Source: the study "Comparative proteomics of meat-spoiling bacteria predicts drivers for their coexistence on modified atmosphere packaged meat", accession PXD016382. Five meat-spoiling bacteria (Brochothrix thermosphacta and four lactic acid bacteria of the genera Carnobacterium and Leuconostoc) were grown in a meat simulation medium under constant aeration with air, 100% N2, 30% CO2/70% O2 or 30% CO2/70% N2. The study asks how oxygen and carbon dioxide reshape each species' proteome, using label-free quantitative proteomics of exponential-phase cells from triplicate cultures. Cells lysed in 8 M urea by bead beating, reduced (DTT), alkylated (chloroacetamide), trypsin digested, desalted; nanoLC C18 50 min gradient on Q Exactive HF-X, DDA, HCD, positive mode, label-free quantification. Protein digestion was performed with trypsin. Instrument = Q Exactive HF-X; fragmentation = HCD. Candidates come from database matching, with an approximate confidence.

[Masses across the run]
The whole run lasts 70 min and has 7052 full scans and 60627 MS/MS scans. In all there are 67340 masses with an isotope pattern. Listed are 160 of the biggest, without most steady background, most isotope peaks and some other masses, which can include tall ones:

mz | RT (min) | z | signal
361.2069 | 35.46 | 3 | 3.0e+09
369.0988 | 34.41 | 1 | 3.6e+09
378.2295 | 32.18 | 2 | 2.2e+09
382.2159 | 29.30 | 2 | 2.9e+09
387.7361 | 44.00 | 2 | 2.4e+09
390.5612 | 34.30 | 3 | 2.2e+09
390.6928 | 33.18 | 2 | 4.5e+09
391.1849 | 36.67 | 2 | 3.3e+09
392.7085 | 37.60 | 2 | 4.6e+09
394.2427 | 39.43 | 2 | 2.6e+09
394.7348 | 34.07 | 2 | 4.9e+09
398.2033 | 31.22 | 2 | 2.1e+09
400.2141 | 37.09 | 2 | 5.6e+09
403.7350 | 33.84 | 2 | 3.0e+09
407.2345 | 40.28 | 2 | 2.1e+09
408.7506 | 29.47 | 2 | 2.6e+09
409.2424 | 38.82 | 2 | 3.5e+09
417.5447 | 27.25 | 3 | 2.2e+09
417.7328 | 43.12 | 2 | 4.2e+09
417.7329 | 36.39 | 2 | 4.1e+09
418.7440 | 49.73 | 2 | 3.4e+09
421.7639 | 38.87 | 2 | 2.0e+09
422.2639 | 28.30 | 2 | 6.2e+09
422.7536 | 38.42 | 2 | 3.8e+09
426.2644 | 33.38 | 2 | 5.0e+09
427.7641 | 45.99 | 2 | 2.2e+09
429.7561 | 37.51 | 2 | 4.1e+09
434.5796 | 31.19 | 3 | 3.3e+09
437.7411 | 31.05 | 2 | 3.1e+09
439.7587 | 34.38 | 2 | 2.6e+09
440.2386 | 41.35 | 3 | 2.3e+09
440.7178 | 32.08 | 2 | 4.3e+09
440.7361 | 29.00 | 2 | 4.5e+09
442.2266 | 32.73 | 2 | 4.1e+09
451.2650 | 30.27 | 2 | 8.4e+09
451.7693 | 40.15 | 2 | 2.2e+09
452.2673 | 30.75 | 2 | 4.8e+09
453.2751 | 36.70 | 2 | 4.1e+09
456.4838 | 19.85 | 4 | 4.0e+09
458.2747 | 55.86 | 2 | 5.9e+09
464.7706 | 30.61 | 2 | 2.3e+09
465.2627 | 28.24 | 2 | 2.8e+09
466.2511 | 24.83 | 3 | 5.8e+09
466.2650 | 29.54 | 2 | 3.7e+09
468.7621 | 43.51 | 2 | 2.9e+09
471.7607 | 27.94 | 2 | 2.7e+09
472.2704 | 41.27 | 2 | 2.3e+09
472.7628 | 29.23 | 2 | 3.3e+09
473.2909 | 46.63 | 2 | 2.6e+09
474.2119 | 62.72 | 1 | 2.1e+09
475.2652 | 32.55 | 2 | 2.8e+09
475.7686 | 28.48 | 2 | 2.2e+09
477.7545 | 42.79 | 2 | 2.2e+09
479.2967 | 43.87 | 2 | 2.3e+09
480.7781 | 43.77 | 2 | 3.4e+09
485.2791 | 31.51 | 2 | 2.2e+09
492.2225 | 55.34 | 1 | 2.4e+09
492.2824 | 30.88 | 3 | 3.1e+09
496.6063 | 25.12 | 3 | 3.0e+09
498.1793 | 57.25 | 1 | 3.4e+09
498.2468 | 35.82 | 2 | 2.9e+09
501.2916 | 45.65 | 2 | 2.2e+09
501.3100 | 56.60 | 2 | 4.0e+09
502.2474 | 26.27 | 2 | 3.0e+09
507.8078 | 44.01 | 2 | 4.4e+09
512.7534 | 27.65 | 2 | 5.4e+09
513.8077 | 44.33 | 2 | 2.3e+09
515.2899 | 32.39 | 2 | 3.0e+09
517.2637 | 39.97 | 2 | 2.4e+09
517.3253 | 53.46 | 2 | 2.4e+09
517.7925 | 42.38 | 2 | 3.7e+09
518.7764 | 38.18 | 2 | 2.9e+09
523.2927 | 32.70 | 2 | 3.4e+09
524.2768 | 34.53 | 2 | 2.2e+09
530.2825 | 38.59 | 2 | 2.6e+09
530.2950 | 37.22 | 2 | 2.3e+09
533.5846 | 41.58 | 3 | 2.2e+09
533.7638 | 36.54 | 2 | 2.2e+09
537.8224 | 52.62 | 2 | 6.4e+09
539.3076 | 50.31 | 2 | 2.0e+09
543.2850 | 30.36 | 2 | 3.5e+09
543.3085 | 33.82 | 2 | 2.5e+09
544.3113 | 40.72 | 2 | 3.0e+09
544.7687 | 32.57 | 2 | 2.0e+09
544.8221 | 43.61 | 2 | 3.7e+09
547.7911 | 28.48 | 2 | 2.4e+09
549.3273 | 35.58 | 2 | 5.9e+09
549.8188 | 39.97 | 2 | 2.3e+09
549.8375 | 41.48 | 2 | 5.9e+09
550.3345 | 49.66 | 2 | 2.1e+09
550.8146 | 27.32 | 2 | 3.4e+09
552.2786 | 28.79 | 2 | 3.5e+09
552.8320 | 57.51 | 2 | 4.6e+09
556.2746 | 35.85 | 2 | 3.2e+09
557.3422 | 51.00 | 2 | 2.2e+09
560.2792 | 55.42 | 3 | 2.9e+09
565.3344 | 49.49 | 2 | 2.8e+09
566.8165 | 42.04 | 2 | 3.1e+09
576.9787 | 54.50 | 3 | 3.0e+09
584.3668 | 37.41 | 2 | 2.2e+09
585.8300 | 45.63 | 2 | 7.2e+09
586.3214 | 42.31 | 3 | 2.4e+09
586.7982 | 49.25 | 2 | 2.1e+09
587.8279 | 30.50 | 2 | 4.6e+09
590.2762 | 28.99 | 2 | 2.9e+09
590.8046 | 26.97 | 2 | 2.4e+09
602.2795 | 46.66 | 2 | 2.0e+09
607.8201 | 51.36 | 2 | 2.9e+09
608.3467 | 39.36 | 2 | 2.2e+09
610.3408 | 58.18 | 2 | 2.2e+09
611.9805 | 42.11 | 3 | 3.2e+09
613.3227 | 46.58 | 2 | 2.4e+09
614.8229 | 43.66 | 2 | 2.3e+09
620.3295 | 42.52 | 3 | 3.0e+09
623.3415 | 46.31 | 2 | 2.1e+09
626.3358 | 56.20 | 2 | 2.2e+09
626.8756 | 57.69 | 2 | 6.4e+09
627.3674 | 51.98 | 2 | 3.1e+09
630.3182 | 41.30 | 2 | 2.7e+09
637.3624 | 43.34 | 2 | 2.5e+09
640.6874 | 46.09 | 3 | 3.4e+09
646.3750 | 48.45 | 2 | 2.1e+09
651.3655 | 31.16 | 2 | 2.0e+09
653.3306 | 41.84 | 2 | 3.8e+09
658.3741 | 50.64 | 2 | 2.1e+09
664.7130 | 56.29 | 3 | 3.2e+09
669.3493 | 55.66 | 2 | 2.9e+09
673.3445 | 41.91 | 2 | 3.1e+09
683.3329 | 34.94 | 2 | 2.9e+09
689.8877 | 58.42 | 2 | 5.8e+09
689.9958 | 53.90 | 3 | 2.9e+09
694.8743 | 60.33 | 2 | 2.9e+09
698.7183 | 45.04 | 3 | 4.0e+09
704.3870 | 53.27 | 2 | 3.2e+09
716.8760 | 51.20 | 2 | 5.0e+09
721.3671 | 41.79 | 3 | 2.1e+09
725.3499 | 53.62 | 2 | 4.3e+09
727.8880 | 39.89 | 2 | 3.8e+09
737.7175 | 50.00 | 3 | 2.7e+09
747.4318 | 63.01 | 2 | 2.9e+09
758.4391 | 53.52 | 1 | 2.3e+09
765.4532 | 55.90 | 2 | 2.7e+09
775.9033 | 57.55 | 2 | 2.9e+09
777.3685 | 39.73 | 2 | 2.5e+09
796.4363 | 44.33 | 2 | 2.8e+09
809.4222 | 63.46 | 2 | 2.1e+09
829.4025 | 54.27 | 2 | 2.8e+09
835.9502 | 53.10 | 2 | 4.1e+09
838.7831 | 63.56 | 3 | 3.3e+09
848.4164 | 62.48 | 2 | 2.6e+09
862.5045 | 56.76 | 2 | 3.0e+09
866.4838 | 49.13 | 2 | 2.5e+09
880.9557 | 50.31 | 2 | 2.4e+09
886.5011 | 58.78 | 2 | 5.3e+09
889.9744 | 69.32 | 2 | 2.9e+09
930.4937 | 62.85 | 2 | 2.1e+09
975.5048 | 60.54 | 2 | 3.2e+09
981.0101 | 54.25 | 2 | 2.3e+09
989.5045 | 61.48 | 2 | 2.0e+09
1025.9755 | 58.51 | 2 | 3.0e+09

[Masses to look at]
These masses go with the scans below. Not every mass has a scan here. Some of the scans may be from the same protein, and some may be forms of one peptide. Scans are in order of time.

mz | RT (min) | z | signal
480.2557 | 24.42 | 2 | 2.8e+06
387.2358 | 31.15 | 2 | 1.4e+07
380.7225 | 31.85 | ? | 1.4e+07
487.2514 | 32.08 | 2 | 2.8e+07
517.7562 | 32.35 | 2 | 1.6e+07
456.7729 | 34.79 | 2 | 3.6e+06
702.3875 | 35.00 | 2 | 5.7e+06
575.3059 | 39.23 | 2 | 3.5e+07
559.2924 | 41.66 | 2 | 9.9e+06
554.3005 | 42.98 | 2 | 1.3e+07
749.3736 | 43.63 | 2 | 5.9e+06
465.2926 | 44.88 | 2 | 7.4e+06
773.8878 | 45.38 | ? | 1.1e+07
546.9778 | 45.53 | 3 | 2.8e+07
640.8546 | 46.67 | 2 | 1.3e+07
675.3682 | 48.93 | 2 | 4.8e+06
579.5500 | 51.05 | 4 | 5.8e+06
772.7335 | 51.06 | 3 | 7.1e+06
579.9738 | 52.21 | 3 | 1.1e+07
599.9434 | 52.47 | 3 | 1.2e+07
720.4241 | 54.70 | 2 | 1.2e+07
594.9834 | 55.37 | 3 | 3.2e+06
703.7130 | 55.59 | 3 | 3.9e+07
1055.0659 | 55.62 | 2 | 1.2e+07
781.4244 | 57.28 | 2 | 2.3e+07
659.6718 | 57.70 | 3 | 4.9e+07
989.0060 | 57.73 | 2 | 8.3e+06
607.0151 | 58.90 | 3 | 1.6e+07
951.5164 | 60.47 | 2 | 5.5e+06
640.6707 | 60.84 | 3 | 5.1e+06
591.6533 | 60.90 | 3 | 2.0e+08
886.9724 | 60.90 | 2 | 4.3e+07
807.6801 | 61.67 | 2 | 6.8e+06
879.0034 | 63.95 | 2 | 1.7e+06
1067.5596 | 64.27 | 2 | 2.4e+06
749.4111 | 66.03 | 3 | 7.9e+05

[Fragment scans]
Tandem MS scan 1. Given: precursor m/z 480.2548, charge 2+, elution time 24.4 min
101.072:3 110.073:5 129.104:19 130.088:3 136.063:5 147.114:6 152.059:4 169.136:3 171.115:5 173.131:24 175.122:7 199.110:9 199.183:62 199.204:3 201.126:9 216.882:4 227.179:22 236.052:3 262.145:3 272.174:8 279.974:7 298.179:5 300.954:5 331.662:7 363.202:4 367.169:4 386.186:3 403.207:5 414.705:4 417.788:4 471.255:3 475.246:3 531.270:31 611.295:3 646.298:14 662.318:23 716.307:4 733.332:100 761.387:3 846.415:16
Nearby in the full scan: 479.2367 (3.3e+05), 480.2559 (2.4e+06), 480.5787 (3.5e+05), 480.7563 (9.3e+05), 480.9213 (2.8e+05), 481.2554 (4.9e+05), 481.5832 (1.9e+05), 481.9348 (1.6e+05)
Fragment assignments:
ion	m/z
y1	175.122
y3	403.207
y4	531.270
y5	646.298
y6	733.332
y6^2	367.169
y7	846.415
b2	227.179
y3-NH3	386.186
y6-NH3	716.307
y7-H2O^2	414.705
a2	199.183
int(LS-CO)	173.131
int(LS)	201.126
immonium Q	101.072
Peptide matches:
  ILSN(deam)QNNR [confident]
From: RNA methyltransferase (KII88_01625, A0AB35FX70)

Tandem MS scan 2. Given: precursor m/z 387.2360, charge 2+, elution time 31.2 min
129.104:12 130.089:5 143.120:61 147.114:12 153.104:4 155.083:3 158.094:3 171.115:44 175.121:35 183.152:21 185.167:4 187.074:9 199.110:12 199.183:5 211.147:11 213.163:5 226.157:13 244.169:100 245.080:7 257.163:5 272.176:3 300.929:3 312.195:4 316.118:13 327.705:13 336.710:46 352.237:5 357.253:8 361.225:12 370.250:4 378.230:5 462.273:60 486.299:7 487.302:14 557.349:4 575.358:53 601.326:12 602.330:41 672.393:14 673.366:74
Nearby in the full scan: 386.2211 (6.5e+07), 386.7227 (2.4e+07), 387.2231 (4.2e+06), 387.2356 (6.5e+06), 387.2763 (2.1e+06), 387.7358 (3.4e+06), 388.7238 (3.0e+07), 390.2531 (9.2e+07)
Fragment assignments:
ion	m/z
y1	175.121
y3	361.225
y4	462.273
y5	575.358
y6^2	336.710
b2	199.110
b3	312.195
y1-NH3	158.094
y2-NH3	257.163
y5-H2O	557.349
y6-H2O^2	327.705
a2	171.115
p-H2O^2	378.230
int(PL-CO)	183.152
int(PL)	211.147
Peptide matches:
  TPLTSVR [confident]
From: histidine kinase (walK, A0AB35G1M1)

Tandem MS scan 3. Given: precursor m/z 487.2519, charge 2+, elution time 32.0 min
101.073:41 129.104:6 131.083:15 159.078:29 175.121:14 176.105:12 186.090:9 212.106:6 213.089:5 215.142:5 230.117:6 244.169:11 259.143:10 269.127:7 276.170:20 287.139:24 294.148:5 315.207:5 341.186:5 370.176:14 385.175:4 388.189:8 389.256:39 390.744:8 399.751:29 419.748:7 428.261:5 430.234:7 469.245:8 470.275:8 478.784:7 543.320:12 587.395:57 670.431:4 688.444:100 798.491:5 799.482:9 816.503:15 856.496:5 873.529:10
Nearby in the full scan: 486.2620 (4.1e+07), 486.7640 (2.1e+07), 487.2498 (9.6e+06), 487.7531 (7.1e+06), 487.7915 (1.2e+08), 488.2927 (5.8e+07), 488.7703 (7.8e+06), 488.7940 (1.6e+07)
Fragment assignments:
ion	m/z
y2	244.169
y3	315.207
y4	430.234
y5	543.320
y1-H2O	129.104
Peptide matches:
  ESDVIDAPK [fairly confident]
From: DNA polymerase III polC-type (KII88_06850, A0AB35FZZ8)

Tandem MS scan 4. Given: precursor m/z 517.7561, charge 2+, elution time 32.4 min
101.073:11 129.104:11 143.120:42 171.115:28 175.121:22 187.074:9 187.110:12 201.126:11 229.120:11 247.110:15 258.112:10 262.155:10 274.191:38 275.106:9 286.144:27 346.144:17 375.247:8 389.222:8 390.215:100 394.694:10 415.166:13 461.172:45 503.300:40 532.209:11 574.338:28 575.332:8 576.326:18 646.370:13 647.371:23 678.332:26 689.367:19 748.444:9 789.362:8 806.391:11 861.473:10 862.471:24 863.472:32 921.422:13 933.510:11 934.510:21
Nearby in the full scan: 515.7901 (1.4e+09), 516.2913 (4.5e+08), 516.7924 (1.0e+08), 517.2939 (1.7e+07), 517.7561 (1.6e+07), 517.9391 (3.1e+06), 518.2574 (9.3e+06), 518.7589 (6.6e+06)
Fragment assignments:
ion	m/z
y1	175.121
y2	274.191
y3	389.222
y6	678.332
y7	806.391
y8	921.422
b2	229.120
y7-NH3	789.362
y7-H2O^2	394.694
a2	201.126
immonium Q	101.073
Peptide matches:
  LDQGTMDVR [confident]
From: histidine kinase (walK, A0AB35G1M1)

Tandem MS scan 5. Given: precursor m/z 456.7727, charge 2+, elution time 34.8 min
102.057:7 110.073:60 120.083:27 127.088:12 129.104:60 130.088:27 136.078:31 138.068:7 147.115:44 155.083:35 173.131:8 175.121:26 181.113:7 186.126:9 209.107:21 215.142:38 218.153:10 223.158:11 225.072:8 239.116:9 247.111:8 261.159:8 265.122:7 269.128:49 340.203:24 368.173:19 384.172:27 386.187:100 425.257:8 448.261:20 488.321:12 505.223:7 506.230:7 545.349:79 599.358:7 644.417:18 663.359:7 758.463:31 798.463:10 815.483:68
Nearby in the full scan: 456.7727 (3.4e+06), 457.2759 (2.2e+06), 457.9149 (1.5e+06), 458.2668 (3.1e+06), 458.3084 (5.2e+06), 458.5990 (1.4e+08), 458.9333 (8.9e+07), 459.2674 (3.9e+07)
Fragment assignments:
ion	m/z
y1	175.121
y4	488.321
y5	545.349
y6	644.417
y7	758.463
y8	815.483
b2	155.083
b3	269.128
y8-NH3	798.463
a2	127.088
p-NH3^2	448.261
Peptide matches:
  PGNVGTLVR [confident]
From: RNA methyltransferase (KII88_01625, A0AB35FX70)

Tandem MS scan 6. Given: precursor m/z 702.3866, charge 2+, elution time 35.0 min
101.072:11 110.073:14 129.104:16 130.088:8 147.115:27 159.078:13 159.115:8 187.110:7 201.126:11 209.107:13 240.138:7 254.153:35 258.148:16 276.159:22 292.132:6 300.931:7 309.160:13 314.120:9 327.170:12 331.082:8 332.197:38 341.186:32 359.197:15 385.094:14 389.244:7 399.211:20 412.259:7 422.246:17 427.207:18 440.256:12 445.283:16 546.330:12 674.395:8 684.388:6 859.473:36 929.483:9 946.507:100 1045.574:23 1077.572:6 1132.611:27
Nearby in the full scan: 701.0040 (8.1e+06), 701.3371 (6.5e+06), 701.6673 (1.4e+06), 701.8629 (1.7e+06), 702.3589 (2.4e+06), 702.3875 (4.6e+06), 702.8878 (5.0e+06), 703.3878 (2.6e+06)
Fragment assignments:
ion	m/z
y1	147.115
y3	332.197
y4	445.283
y5	546.330
y6	674.395
y8	859.473
y9	946.507
y10	1045.574
y11	1132.611
b2	159.078
b4	359.197
y1-H2O	129.104
y1-NH3	130.088
y2-NH3	258.148
y9-NH3	929.483
b3-H2O	254.153
b4-H2O	341.186
b5-H2O	440.256
int(SV-CO)	159.115
int(SV)	187.110
int(LS)	201.126
immonium Q	101.072
Peptide matches:
  GTLSVSGQQTIGQK [confident]
From: histidine kinase (walK, A0AB35G1M1)

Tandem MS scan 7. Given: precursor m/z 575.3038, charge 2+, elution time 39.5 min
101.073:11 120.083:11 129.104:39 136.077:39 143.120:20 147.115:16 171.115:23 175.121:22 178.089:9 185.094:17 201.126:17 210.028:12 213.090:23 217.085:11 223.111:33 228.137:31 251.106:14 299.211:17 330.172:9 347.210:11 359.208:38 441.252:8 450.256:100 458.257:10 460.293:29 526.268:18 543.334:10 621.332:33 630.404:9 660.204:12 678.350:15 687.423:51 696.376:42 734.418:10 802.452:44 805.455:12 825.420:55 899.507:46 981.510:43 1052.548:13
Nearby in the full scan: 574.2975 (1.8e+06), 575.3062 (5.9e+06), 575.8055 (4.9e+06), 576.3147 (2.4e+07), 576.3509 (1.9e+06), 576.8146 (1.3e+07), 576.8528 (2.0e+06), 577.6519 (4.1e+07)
Fragment assignments:
ion	m/z
y1	175.121
y3	347.210
y4	460.293
y6	630.404
y7	687.423
y8	802.452
y9	899.507
y9^2	450.256
b2	251.106
y9-H2O^2	441.252
a2	223.111
int(GI-CO)	143.120
int(GI)	171.115
int(SP)	185.094
int(PD)	213.090
int(GGI)	228.137
immonium Y	136.077
Peptide matches:
  YSPDGGIITAR [confident]
From: histidine kinase (walK, A0AB35G1M1)

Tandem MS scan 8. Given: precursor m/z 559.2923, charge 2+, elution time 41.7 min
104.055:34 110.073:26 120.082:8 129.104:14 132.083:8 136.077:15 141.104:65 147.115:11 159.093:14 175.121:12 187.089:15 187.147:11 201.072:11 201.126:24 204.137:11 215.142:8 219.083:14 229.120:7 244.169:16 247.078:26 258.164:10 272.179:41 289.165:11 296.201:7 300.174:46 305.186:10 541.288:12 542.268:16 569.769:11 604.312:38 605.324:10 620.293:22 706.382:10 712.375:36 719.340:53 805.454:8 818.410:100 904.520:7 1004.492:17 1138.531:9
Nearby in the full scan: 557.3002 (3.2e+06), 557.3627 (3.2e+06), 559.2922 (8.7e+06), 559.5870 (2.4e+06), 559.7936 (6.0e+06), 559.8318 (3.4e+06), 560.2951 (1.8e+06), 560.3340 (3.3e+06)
Fragment assignments:
ion	m/z
y1	175.121
y2	289.165
y5	604.312
y6	719.340
y7	818.410
y8	1004.492
b2	300.174
a2	272.179
int(VE-CO)	201.126
int(VE)	229.120
immonium W	159.093
Peptide matches:
  IWVDSVENR [confident]
From: histidine kinase (walK, A0AB35G1M1)

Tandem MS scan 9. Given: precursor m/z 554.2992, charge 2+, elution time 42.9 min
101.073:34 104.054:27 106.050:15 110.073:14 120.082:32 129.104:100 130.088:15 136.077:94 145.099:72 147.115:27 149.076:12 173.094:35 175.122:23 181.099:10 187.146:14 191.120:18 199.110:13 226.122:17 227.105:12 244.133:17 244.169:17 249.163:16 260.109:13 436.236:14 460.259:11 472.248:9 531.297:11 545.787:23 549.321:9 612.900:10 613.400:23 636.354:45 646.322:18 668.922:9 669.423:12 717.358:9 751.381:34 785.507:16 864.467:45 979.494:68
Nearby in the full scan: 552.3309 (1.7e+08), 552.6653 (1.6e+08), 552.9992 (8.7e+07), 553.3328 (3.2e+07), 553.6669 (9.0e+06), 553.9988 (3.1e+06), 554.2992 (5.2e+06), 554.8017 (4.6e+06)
Fragment assignments:
ion	m/z
y1	175.122
y3	436.236
y4	549.321
y5	636.354
y6	751.381
y7	864.467
y8	979.494
b2	244.133
b4	472.248
b2-H2O	226.122
b2-NH3	227.105
p-NH3^2	545.787
immonium F	120.082
Peptide matches:
  KDLDSIFNR [confident]
From: histidine kinase (walK, A0AB35G1M1)

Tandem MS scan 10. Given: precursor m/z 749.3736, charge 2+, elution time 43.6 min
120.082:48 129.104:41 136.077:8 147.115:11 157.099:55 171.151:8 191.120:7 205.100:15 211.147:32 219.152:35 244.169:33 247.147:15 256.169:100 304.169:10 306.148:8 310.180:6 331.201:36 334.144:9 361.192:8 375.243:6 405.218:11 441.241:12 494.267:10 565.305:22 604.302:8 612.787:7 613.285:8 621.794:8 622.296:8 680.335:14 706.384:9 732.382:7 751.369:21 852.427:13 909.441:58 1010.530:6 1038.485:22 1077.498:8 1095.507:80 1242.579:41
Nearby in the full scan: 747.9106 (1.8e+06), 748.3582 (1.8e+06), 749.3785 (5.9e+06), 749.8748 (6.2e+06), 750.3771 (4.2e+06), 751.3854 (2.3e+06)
Fragment assignments:
ion	m/z
y1	147.115
y2	244.169
y3	331.201
y4	494.267
y5	565.305
y6	680.335
y7	751.369
y8	852.427
y9	909.441
y10	1038.485
y11	1095.507
y12	1242.579
y12^2	621.794
b2	157.099
b3	256.169
y11-H2O	1077.498
y12-H2O^2	612.787
y12-NH3^2	613.285
a2	129.104
int(FG)	205.100
int(VF-CO)	219.152
int(VF)	247.147
int(VFG)	304.169
int(FGE)	334.144
immonium F	120.082
immonium Y	136.077
y12^2 13C	622.296
Peptide matches:
  GVVFGEGTADAYSPK [confident]
From: RNA methyltransferase (KII88_01625, A0AB35FX70)

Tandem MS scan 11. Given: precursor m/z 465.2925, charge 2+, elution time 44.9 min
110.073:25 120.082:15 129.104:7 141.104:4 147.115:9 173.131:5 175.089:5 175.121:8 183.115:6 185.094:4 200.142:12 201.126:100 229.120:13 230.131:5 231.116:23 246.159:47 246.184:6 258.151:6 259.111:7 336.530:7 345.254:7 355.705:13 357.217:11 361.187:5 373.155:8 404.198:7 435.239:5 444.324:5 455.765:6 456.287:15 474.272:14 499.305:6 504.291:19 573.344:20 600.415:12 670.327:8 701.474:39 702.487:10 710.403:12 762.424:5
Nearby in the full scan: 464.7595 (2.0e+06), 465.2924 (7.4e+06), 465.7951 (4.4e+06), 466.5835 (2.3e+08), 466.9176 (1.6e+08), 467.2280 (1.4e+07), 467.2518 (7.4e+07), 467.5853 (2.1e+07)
Fragment assignments:
ion	m/z
y1	147.115
y2	246.184
y3	345.254
y4	444.324
y6	600.415
b2	229.120
y1-H2O	129.104
a2	201.126
p-H2O^2	456.287
int(TGVV)	357.217
Peptide matches:
  DITGVVVVK [confident]
From: histidine kinase (walK, A0AB35G1M1)

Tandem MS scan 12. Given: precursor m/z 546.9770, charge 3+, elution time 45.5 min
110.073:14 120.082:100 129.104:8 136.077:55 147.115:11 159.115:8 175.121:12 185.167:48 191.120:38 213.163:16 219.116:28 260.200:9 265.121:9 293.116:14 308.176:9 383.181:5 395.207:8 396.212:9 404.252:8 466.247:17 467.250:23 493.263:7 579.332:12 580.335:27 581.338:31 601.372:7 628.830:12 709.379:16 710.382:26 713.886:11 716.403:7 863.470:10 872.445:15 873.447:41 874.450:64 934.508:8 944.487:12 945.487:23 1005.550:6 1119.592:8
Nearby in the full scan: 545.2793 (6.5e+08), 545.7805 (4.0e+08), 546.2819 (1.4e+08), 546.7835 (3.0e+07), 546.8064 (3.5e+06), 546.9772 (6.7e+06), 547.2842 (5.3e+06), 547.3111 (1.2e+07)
Fragment assignments:
ion	m/z
y1	147.115
y2	260.200
y5	601.372
y6	716.403
y7	863.470
y8	934.508
y9	1005.550
y10	1119.592
y11^2	628.830
y13^2	713.886
b2	213.163
y1-H2O	129.104
a2	185.167
int(VAH)	308.176
immonium H	110.073
immonium F	120.082
Peptide matches:
  LVVAHNAAFDNNILK [confident]
From: DNA polymerase III polC-type (KII88_06850, A0AB35FZZ8)

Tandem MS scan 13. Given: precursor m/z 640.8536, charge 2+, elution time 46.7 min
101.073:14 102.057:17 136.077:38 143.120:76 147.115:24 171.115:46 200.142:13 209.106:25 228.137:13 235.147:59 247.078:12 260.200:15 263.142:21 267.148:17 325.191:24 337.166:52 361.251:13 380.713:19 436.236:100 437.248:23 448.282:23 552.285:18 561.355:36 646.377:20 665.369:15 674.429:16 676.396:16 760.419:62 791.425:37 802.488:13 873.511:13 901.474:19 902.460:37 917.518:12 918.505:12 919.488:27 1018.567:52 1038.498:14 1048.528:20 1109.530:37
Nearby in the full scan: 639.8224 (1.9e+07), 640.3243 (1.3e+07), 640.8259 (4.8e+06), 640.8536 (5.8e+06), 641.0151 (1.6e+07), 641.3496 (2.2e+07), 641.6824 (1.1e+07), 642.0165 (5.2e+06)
Fragment assignments:
ion	m/z
y6	674.429
y7	802.488
y8	917.518
y9	1018.567
b2	263.142
a2	235.147
immonium Q	101.073
immonium Y	136.077
Peptide matches:
  YVTDQITTALR [fairly confident]
From: histidine kinase (walK, A0AB35G1M1)
Another precursor seems to contribute: AHQVPLNLEQNDLSTLK [z=3] - y1 147.115, b2 209.106, y2 260.200, b3 337.166, y3 361.251, b4 436.236, y4 448.282, b6 646.377, y6 676.396, b7 760.419, b8 873.511, y8 918.505

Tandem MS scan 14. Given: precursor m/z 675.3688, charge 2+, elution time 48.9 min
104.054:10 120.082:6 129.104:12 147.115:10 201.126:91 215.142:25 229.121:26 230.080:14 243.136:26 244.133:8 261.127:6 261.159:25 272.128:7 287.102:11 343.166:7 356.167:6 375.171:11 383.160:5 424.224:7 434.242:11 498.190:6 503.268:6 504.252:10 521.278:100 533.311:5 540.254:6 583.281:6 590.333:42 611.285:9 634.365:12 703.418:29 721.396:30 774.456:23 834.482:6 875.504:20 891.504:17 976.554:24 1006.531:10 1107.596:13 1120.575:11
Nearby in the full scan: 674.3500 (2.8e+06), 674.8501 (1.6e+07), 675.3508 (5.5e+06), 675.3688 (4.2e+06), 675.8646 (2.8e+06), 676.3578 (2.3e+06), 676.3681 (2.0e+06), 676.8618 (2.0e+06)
Fragment assignments:
ion	m/z
y4	434.242
y5	533.311
y6	590.333
y7	703.418
y8	774.456
y9	875.504
y10	976.554
y11	1107.596
b2	243.136
b3-H2O	356.167
a2	215.142
immonium M	104.054
Peptide matches:
  ELMTTALGVTTGR [confident]
From: histidine kinase (walK, A0AB35G1M1)

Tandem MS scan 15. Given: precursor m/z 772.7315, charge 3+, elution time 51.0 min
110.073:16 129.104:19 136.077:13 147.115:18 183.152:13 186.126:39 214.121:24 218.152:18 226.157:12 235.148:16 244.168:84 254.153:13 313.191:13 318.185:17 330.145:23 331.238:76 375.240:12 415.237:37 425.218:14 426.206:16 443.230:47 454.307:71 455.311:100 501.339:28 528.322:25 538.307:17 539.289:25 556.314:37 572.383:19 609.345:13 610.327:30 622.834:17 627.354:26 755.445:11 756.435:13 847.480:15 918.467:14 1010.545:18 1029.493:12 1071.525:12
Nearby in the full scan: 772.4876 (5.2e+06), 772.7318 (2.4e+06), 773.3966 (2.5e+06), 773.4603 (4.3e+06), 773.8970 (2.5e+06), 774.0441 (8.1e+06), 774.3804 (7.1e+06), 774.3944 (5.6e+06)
Fragment assignments:
ion	m/z
y3	375.240
y7	847.480
y8	1010.545
y10^2	622.834
y15^2	918.467
b10	1071.525
y7-H2O^2	415.237
b3-H2O	254.153
a3	244.168
immonium H	110.073
immonium Y	136.077
Peptide matches:
  GTLAHYGIEEPHYMLLDTVR isolated at M+1 [fairly confident]
From: DNA polymerase III polC-type (KII88_06850, A0AB35FZZ8)

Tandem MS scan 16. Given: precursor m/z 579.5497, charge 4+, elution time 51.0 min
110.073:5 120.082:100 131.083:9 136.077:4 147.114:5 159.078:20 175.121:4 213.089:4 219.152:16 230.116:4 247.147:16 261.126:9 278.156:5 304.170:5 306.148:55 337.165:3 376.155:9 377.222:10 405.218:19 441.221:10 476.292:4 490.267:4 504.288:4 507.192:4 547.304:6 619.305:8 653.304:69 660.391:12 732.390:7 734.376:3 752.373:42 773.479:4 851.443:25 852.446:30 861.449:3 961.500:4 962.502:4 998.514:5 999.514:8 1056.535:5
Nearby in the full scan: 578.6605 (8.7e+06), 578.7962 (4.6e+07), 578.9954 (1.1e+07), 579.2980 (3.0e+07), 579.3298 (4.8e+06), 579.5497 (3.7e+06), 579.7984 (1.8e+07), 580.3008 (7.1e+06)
Fragment assignments:
ion	m/z
y1	175.121
y4	490.267
b2	159.078
b12^2	653.304
a2	131.083
immonium H	110.073
immonium Y	136.077
Peptide matches:
  GTLAHYGIEEPHYMLLDTVR [tentative]
From: DNA polymerase III polC-type (KII88_06850, A0AB35FZZ8), if the peptide is right

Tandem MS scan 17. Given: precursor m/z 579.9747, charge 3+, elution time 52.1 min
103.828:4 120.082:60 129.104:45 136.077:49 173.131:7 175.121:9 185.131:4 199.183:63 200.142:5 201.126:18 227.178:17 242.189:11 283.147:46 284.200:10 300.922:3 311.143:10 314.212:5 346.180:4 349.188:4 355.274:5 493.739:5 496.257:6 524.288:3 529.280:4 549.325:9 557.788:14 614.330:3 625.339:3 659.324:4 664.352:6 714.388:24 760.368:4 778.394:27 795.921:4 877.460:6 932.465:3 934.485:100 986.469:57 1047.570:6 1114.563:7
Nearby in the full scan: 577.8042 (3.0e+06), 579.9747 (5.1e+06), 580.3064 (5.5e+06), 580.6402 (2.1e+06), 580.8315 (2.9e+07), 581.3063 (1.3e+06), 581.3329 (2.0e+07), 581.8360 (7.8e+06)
Fragment assignments:
ion	m/z
y1	175.121
y3	349.188
y4	496.257
y5	659.324
y6	760.368
y8	986.469
y8^2	493.739
y9	1114.563
y9^2	557.788
y10^2	614.330
y12^2	714.388
y13^2	795.921
b2	311.143
a2	283.147
int(SL-CO)	173.131
int(SL)	201.126
int(IK)	242.189
int(SLI)	314.212
int(LIK)	355.274
immonium F	120.082
immonium Y	136.077
Peptide matches:
  FYSLIKPETYFSSR [confident]
From: DNA polymerase III polC-type (KII88_06850, A0AB35FZZ8)
Another precursor seems to contribute: LIGVNDNFLR [z=2] - b2 227.178, b3 284.200, y4 549.325, y5 664.352, y6 778.394, y7 877.460, y8 934.485, y9 1047.570

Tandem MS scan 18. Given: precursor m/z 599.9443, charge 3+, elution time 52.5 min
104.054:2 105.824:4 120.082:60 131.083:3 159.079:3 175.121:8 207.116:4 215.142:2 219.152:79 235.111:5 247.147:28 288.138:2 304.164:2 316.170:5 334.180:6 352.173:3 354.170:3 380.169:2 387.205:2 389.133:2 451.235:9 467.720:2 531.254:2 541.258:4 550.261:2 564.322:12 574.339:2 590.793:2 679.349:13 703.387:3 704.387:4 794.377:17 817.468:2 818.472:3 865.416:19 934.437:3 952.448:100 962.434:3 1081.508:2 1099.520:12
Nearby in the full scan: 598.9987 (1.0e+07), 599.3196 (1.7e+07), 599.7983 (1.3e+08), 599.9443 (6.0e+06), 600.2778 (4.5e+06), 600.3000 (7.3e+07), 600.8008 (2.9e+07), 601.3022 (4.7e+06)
Fragment assignments:
ion	m/z
immonium M	104.054
immonium F	120.082
Peptide matches:
  MNFIAMDFETANHEK [tentative]
From: DNA polymerase III polC-type (KII88_06850, A0AB35FZZ8), if the peptide is right

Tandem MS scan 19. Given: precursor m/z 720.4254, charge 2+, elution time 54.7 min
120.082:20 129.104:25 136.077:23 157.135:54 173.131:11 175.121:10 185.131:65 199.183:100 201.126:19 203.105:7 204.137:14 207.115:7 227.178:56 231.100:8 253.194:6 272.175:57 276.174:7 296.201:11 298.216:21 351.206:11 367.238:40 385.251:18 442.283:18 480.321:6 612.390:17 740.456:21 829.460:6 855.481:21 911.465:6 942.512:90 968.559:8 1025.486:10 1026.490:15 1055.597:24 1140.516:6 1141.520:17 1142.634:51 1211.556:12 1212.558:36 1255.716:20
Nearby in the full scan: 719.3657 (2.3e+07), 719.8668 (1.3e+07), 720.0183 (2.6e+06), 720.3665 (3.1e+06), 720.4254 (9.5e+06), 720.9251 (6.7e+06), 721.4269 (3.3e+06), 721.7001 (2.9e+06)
Fragment assignments:
ion	m/z
y1	175.121
y2	272.175
y4	442.283
y6	612.390
y7	740.456
y8	855.481
y9	942.512
y10	1055.597
y11	1142.634
y12	1255.716
b2	185.131
b3	298.216
b4	385.251
b4-H2O	367.238
b5-H2O	480.321
a2	157.135
int(LS-CO)	173.131
int(IL-CO)	199.183
int(LS)	201.126
int(IL)	227.178
Peptide matches:
  AILSISDQGLGIPR [confident]
From: histidine kinase (walK, A0AB35G1M1)

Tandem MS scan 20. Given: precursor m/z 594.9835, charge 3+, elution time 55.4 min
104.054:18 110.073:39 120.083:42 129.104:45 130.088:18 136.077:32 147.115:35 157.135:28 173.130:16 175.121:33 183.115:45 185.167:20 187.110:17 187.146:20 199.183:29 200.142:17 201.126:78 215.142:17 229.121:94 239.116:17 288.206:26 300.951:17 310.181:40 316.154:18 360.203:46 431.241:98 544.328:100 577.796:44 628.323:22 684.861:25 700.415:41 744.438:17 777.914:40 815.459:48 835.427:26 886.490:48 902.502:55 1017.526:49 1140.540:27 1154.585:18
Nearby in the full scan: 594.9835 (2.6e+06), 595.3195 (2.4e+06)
Fragment assignments:
ion	m/z
y1	175.121
y3	360.203
y4	431.241
y5	544.328
y7	700.415
y9	886.490
y10	1017.526
y11	1154.585
y11^2	577.796
y12^2	628.323
y13^2	684.861
y15^2	777.914
y16^2	835.427
b2	229.121
b3	316.154
b11	1140.540
a2	201.126
int(SV)	187.110
int(LT-CO)	187.146
int(LT)	215.142
int(TH)	239.116
immonium M	104.054
immonium H	110.073
Peptide matches:
  LDSVLTHMADGVLAANR [confident]
From: histidine kinase (walK, A0AB35G1M1)

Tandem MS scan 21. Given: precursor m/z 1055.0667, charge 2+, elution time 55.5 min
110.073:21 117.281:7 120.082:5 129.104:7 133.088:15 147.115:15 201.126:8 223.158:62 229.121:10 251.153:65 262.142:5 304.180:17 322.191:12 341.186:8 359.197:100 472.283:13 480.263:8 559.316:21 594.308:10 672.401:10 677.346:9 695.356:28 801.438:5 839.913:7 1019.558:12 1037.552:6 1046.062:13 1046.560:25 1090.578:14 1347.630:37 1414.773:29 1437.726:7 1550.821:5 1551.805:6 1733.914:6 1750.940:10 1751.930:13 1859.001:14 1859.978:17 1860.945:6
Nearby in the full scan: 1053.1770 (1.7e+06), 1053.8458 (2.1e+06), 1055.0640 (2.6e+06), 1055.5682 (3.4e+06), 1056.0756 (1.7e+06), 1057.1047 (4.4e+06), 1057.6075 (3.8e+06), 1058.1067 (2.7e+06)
Fragment assignments:
ion	m/z
y1	147.115
y2	262.142
y3	359.197
y4	472.283
y5	559.316
y6	672.401
y7	801.438
y9	1019.558
y13	1414.773
b2	251.153
b3	322.191
b5	480.263
b6	594.308
b7	695.356
b11	1090.578
b14	1437.726
b15	1550.821
b17	1750.940
y1-H2O	129.104
y3-H2O	341.186
b3-H2O	304.180
b7-H2O	677.346
b17-NH3	1733.914
a2	223.158
p-H2O^2	1046.062
p-NH3^2	1046.560
int(IS)	201.126
immonium H	110.073
immonium F	120.082
b17 13C	1751.930
Peptide matches:
  HIAGTNTPQGIFAEISLPDK [confident]
From: RNA methyltransferase (KII88_01625, A0AB35FX70)

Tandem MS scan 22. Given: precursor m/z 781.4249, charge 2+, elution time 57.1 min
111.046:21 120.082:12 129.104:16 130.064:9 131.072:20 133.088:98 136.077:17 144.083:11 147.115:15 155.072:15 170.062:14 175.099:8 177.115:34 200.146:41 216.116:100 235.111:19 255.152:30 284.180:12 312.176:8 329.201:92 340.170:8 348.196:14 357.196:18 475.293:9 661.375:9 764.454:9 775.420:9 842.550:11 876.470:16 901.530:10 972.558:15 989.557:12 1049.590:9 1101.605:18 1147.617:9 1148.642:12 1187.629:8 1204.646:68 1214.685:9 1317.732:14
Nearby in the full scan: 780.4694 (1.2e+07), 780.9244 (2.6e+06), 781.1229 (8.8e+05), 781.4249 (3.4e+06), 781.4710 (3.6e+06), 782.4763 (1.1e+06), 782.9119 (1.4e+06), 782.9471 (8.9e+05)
Fragment assignments: no assignments
Peptide matches: no peptide assigned

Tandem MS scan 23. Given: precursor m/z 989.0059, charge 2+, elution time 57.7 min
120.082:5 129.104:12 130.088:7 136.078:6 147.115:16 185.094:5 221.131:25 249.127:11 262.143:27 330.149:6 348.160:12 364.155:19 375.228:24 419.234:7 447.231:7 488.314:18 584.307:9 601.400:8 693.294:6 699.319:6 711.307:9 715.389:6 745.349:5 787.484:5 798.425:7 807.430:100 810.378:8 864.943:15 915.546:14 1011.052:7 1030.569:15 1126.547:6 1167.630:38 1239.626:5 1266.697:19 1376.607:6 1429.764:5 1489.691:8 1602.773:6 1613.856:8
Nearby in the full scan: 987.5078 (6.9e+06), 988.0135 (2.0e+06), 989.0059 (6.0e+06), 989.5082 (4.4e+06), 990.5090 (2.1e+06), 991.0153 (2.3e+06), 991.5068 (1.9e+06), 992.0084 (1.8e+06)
Fragment assignments:
ion	m/z
y1	147.115
y2	262.143
y3	375.228
y4	488.314
y5	601.400
y6	787.484
y8	915.546
y9	1030.569
y10	1167.630
y11	1266.697
y12	1429.764
y12^2	715.389
y14	1613.856
y14^2	807.430
y15^2	864.943
b2	249.127
b3	364.155
b6	711.307
b7	810.378
b12	1376.607
b13	1489.691
b13^2	745.349
b14	1602.773
y1-H2O	129.104
y1-NH3	130.088
y14-H2O^2	798.425
b6-H2O	693.294
a2	221.131
int(PS)	185.094
int(PSY-H2O)	330.149
int(PSY)	348.160
int(PSYV)	447.231
int(PSYVHD)	699.319
immonium F	120.082
immonium Y	136.078
Peptide matches:
  TFDPSYVHDGAWLLLDK [confident]
From: RNA methyltransferase (KII88_01625, A0AB35FX70)

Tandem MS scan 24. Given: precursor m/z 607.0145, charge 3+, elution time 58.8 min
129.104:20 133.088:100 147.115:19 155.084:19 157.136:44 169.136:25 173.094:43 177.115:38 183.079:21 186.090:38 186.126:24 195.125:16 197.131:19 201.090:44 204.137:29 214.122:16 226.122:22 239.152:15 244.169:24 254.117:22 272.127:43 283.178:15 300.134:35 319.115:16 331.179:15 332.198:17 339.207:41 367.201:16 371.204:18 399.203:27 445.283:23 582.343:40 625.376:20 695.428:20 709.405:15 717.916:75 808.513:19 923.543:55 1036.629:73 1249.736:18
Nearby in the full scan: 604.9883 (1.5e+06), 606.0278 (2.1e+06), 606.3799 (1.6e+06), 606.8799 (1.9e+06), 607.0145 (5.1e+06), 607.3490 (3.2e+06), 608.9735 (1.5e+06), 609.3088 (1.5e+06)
Fragment assignments:
ion	m/z
y1	147.115
y2	204.137
y3	332.198
y4	445.283
y5	582.343
y6	695.428
y7	808.513
y8	923.543
y9	1036.629
y11	1249.736
y11^2	625.376
y13^2	717.916
b2	201.090
b3	272.127
y1-H2O	129.104
y2-H2O	186.126
y13-NH3^2	709.405
b2-H2O	183.079
b3-H2O	254.117
b4-H2O	367.201
a2	173.094
int(GQ)	186.090
int(NV)	214.122
int(GQN)	300.134
int(GQNV)	399.203
Peptide matches:
  EAAIGQNVIDLLHLQGK [confident]
From: histidine kinase (walK, A0AB35G1M1)

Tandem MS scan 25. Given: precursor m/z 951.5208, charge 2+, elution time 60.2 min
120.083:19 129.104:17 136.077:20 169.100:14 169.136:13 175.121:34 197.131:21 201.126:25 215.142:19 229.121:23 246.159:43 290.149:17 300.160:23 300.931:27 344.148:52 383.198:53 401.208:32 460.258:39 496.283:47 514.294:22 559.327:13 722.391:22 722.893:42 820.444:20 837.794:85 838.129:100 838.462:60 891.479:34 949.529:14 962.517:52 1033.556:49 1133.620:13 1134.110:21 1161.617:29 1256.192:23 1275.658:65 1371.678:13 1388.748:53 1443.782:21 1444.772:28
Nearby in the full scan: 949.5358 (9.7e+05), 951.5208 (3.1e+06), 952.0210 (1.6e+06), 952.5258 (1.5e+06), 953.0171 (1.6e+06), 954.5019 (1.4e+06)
Fragment assignments:
ion	m/z
y1	175.121
y2	290.149
y4	460.258
y5	559.327
y7	820.444
y8	891.479
y9	962.517
y10	1033.556
y11	1161.617
y12	1275.658
y13	1388.748
b3	300.160
b4	401.208
b5	514.294
b4-H2O	383.198
b5-H2O	496.283
int(IT-H2O)	197.131
int(ID-CO)	201.126
int(IT)	215.142
int(ID)	229.121
immonium F	120.083
Peptide matches:
  GEITIINQAAANFVGIDR [confident]
From: histidine kinase (walK, A0AB35G1M1)

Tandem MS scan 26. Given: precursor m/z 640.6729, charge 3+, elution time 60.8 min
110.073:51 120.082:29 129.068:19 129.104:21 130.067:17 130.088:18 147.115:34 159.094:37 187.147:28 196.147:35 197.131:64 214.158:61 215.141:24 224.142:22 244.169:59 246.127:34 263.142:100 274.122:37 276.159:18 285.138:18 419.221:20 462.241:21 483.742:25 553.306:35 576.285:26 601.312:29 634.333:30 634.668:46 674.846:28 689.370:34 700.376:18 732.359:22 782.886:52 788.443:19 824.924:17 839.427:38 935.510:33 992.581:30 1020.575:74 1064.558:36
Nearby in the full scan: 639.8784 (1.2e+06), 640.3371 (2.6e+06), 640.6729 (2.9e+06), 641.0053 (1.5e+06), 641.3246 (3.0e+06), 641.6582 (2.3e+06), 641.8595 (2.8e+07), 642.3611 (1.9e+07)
Fragment assignments:
ion	m/z
y1	147.115
y2	276.159
y3	462.241
y4	576.285
y5	689.370
y6	788.443
y7	935.510
y8	1064.558
y9^2	601.312
y10^2	674.846
y11^2	732.359
y12^2	782.886
y13^2	839.427
y1-H2O	129.104
y1-NH3	130.088
b2-H2O	224.142
b5-H2O	553.306
b6-H2O	700.376
b7-H2O^2	419.221
b8-H2O^2	483.742
a2	214.158
p-H2O^3	634.333
int(LT-CO)	187.147
int(LT-H2O)	197.131
int(LT)	215.141
int(FH)	285.138
immonium H	110.073
immonium F	120.082
immonium W	159.094
p-H2O^3 13C	634.668
Peptide matches:
  QILTDFHEFVLNWEK isolated at M+1 [confident]
From: Putative 2-succinyl-6-hydroxy-2,4-cyclohexadiene-1-carboxylate synthase (menH, A0AB35FZG2)

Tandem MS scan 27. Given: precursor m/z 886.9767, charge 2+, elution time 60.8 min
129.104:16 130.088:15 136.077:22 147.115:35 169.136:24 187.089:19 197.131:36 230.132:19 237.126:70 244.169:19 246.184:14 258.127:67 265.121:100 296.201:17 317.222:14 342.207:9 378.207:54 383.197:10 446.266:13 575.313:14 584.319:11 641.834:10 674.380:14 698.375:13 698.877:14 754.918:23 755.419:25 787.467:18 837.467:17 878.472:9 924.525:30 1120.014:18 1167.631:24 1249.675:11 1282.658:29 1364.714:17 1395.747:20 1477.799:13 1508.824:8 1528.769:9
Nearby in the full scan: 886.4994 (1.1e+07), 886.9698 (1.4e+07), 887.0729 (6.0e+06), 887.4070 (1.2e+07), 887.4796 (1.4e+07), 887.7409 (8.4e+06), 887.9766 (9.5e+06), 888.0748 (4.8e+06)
Fragment assignments:
ion	m/z
y1	147.115
y2	246.184
y3	317.222
y4	446.266
y5	575.313
y6	674.380
y7	787.467
y8	924.525
y10	1167.631
y10^2	584.319
y11	1282.658
y11^2	641.834
y12	1395.747
y12^2	698.375
y13	1508.824
y13^2	754.918
b2	265.121
b3	378.207
y1-H2O	129.104
y1-NH3	130.088
a2	237.126
int(LLD)	342.207
immonium Y	136.077
y12^2 13C	698.877
y13^2 13C	755.419
Peptide matches:
  TYLLDGWHLVEEAVK [confident]
From: RNA methyltransferase (KII88_01625, A0AB35FX70)

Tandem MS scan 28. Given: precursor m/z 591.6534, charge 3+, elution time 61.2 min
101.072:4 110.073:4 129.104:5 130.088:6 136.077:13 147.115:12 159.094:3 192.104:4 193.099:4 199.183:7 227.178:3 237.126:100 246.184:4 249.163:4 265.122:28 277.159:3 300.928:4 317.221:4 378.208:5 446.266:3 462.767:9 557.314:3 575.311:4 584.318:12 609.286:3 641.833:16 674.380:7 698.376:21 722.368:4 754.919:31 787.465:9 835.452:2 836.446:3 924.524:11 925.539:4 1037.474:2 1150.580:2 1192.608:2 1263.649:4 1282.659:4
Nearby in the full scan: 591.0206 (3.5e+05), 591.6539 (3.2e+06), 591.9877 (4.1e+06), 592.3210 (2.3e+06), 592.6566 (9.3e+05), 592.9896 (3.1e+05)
The same neutral mass as scan 27, at another charge and at about the same time. Shared peaks include scan 27's y6, y7, y8, y10^2, y11, y11^2, y12^2 and y13^2.
Fragment assignments:
ion	m/z
y1	147.115
y2	246.184
y3	317.221
y4	446.266
y5	575.311
y6	674.380
y7	787.465
y8	924.524
y8^2	462.767
y10^2	584.318
y11	1282.659
y11^2	641.833
y12^2	698.376
y13^2	754.919
y14^2	836.446
b2	265.122
b3	378.208
y1-H2O	129.104
y1-NH3	130.088
a2	237.126
int(LL-CO)	199.183
int(LL)	227.178
int(YL-CO)	249.163
int(YL)	277.159
immonium H	110.073
immonium Y	136.077
immonium W	159.094
Peptide matches:
  TYLLDGWHLVEEAVK [confident]
From: RNA methyltransferase (KII88_01625, A0AB35FX70)

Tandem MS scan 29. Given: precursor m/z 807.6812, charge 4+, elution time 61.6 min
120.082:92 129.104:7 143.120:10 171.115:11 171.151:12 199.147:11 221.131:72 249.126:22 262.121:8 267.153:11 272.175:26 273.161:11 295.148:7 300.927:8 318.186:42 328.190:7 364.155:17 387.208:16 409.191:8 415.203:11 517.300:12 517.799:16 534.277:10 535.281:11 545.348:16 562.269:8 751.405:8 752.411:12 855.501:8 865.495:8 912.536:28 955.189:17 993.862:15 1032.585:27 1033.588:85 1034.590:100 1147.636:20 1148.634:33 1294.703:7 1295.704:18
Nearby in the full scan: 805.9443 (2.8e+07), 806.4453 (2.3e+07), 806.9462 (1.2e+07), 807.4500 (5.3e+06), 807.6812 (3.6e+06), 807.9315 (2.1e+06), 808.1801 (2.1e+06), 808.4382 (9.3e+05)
Fragment assignments:
ion	m/z
y5	545.348
y9	912.536
y26^3	955.189
b2	249.126
b3	364.155
a2	221.131
int(VHDG)	409.191
immonium F	120.082
Peptide matches:
  TFDPSYVHDGAWLLLDKIQDPGNVGTLVR isolated at M+1 [tentative]
From: RNA methyltransferase (KII88_01625, A0AB35FX70), if the peptide is right

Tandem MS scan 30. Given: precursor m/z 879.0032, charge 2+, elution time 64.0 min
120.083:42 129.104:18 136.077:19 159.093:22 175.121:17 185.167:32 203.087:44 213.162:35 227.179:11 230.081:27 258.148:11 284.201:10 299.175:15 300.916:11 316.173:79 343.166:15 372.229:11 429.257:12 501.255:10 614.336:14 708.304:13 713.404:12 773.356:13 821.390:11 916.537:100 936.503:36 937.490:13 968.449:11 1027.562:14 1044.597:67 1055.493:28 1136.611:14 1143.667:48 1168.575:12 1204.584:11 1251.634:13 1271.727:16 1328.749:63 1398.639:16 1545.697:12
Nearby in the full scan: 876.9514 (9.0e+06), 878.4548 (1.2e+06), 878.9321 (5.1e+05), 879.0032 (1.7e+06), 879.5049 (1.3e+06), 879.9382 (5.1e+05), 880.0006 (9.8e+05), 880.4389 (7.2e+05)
Fragment assignments:
ion	m/z
y1	175.121
y8	916.537
y9	1044.597
y10	1143.667
y11	1271.727
y12	1328.749
b2	203.087
b3	316.173
b4	429.257
b6	614.336
b7	713.404
y9-NH3	1027.562
int(LL)	227.179
int(LLG)	284.201
int(LGQ)	299.175
immonium F	120.083
Peptide matches:
  MALLGQVQPALIEAFR [confident]
From: Acetylglutamate kinase (argB, A0AB35FVV7)

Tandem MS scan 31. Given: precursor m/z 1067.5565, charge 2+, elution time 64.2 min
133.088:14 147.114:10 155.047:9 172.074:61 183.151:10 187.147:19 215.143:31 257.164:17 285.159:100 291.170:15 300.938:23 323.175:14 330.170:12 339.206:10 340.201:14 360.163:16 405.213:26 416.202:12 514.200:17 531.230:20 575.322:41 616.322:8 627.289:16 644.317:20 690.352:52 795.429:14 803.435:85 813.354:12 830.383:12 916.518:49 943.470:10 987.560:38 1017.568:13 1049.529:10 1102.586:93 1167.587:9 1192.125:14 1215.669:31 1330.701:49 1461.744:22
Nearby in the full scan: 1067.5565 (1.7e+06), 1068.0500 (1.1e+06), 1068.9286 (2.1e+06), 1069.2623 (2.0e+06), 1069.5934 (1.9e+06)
Fragment assignments: no assignments
Peptide matches: unidentified

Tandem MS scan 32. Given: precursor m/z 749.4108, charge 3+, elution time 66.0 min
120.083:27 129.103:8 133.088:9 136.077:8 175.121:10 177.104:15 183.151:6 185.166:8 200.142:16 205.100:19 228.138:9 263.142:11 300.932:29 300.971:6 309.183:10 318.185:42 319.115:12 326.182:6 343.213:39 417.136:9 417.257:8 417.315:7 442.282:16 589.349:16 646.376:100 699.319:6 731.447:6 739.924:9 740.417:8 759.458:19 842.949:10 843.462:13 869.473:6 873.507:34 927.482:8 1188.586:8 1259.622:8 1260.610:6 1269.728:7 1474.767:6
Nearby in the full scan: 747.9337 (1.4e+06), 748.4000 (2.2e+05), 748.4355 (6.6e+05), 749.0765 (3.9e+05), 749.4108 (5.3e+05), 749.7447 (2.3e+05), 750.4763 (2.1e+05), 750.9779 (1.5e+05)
Fragment assignments: no assignments
Peptide matches: no peptide assigned

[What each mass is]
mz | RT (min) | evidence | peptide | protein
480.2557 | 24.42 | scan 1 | ILSN(deam)QNNR | RNA methyltransferase (A0AB35FX70)
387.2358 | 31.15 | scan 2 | TPLTSVR | walK
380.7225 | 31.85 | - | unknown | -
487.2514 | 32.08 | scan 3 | ESDVIDAPK | DNA polymerase III polC-type (A0AB35FZZ8)
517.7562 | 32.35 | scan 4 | LDQGTMDVR | walK
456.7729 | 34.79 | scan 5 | PGNVGTLVR | RNA methyltransferase (A0AB35FX70)
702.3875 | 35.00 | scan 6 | GTLSVSGQQTIGQK | walK
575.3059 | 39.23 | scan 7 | YSPDGGIITAR | walK
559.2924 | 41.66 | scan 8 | IWVDSVENR | walK
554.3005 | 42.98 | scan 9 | KDLDSIFNR | walK
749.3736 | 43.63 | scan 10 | GVVFGEGTADAYSPK | RNA methyltransferase (A0AB35FX70)
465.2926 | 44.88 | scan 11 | DITGVVVVK | walK
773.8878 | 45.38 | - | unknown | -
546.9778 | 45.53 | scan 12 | LVVAHNAAFDNNILK | DNA polymerase III polC-type (A0AB35FZZ8)
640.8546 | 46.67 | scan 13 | YVTDQITTALR | walK
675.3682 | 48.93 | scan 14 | ELMTTALGVTTGR | walK
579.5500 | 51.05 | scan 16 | GTLAHYGIEEPHYMLLDTVR (uncertain) | DNA polymerase III polC-type (A0AB35FZZ8), if the peptide is right
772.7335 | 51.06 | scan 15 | GTLAHYGIEEPHYMLLDTVR isolated at M+1 | DNA polymerase III polC-type (A0AB35FZZ8)
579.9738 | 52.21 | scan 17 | FYSLIKPETYFSSR | DNA polymerase III polC-type (A0AB35FZZ8)
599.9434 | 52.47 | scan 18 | MNFIAMDFETANHEK (only a guess) | DNA polymerase III polC-type (A0AB35FZZ8), if the peptide is right
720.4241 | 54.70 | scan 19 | AILSISDQGLGIPR | walK
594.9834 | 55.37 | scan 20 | LDSVLTHMADGVLAANR | walK
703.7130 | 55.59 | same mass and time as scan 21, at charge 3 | HIAGTNTPQGIFAEISLPDK | RNA methyltransferase (A0AB35FX70)
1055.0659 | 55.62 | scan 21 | HIAGTNTPQGIFAEISLPDK | RNA methyltransferase (A0AB35FX70)
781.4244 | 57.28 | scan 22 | unknown | -
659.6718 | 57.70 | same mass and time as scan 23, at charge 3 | TFDPSYVHDGAWLLLDK | RNA methyltransferase (A0AB35FX70)
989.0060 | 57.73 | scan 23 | TFDPSYVHDGAWLLLDK | RNA methyltransferase (A0AB35FX70)
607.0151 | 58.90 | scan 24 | EAAIGQNVIDLLHLQGK | walK
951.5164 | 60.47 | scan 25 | GEITIINQAAANFVGIDR | walK
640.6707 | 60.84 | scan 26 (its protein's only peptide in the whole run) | QILTDFHEFVLNWEK isolated at M+1 | menH (rests on one peptide)
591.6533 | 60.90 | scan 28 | TYLLDGWHLVEEAVK | RNA methyltransferase (A0AB35FX70)
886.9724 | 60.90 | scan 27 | TYLLDGWHLVEEAVK | RNA methyltransferase (A0AB35FX70)
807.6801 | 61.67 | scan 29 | TFDPSYVHDGAWLLLDKIQDPGNVGTLVR isolated at M+1 (uncertain) | RNA methyltransferase (A0AB35FX70), if the peptide is right
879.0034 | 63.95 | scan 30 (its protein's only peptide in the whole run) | MALLGQVQPALIEAFR | argB (rests on one peptide)
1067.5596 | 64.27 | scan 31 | unknown | -
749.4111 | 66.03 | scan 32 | unknown | -

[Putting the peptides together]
- Scans 1, 5, 10, 21, 23, 27 and 28: 6 peptides of RNA methyltransferase (KII88_01625, A0AB35FX70). These scans cover residues 4-11, 29-43, 81-117, 121-129 and 138-152 of its 257 residues. Scan 29 may belong here too.
- Scans 2, 4, 6, 7, 8, 9, 11, 13, 14, 19, 20, 24 and 25: 13 peptides of histidine kinase (walK, A0AB35G1M1). These scans cover residues 55-65, 102-115, 145-157, 160-168, 266-282, 284-318, 391-397, 441-449, 518-528, 536-558 and 591-599 of its 623 residues.
- Scans 3, 12, 15 and 17: 4 peptides of DNA polymerase III polC-type (KII88_06850, A0AB35FZZ8). These scans cover residues 35-48, 57-65 and 82-116 of its 177 residues. Scans 16 and 18 may belong here too.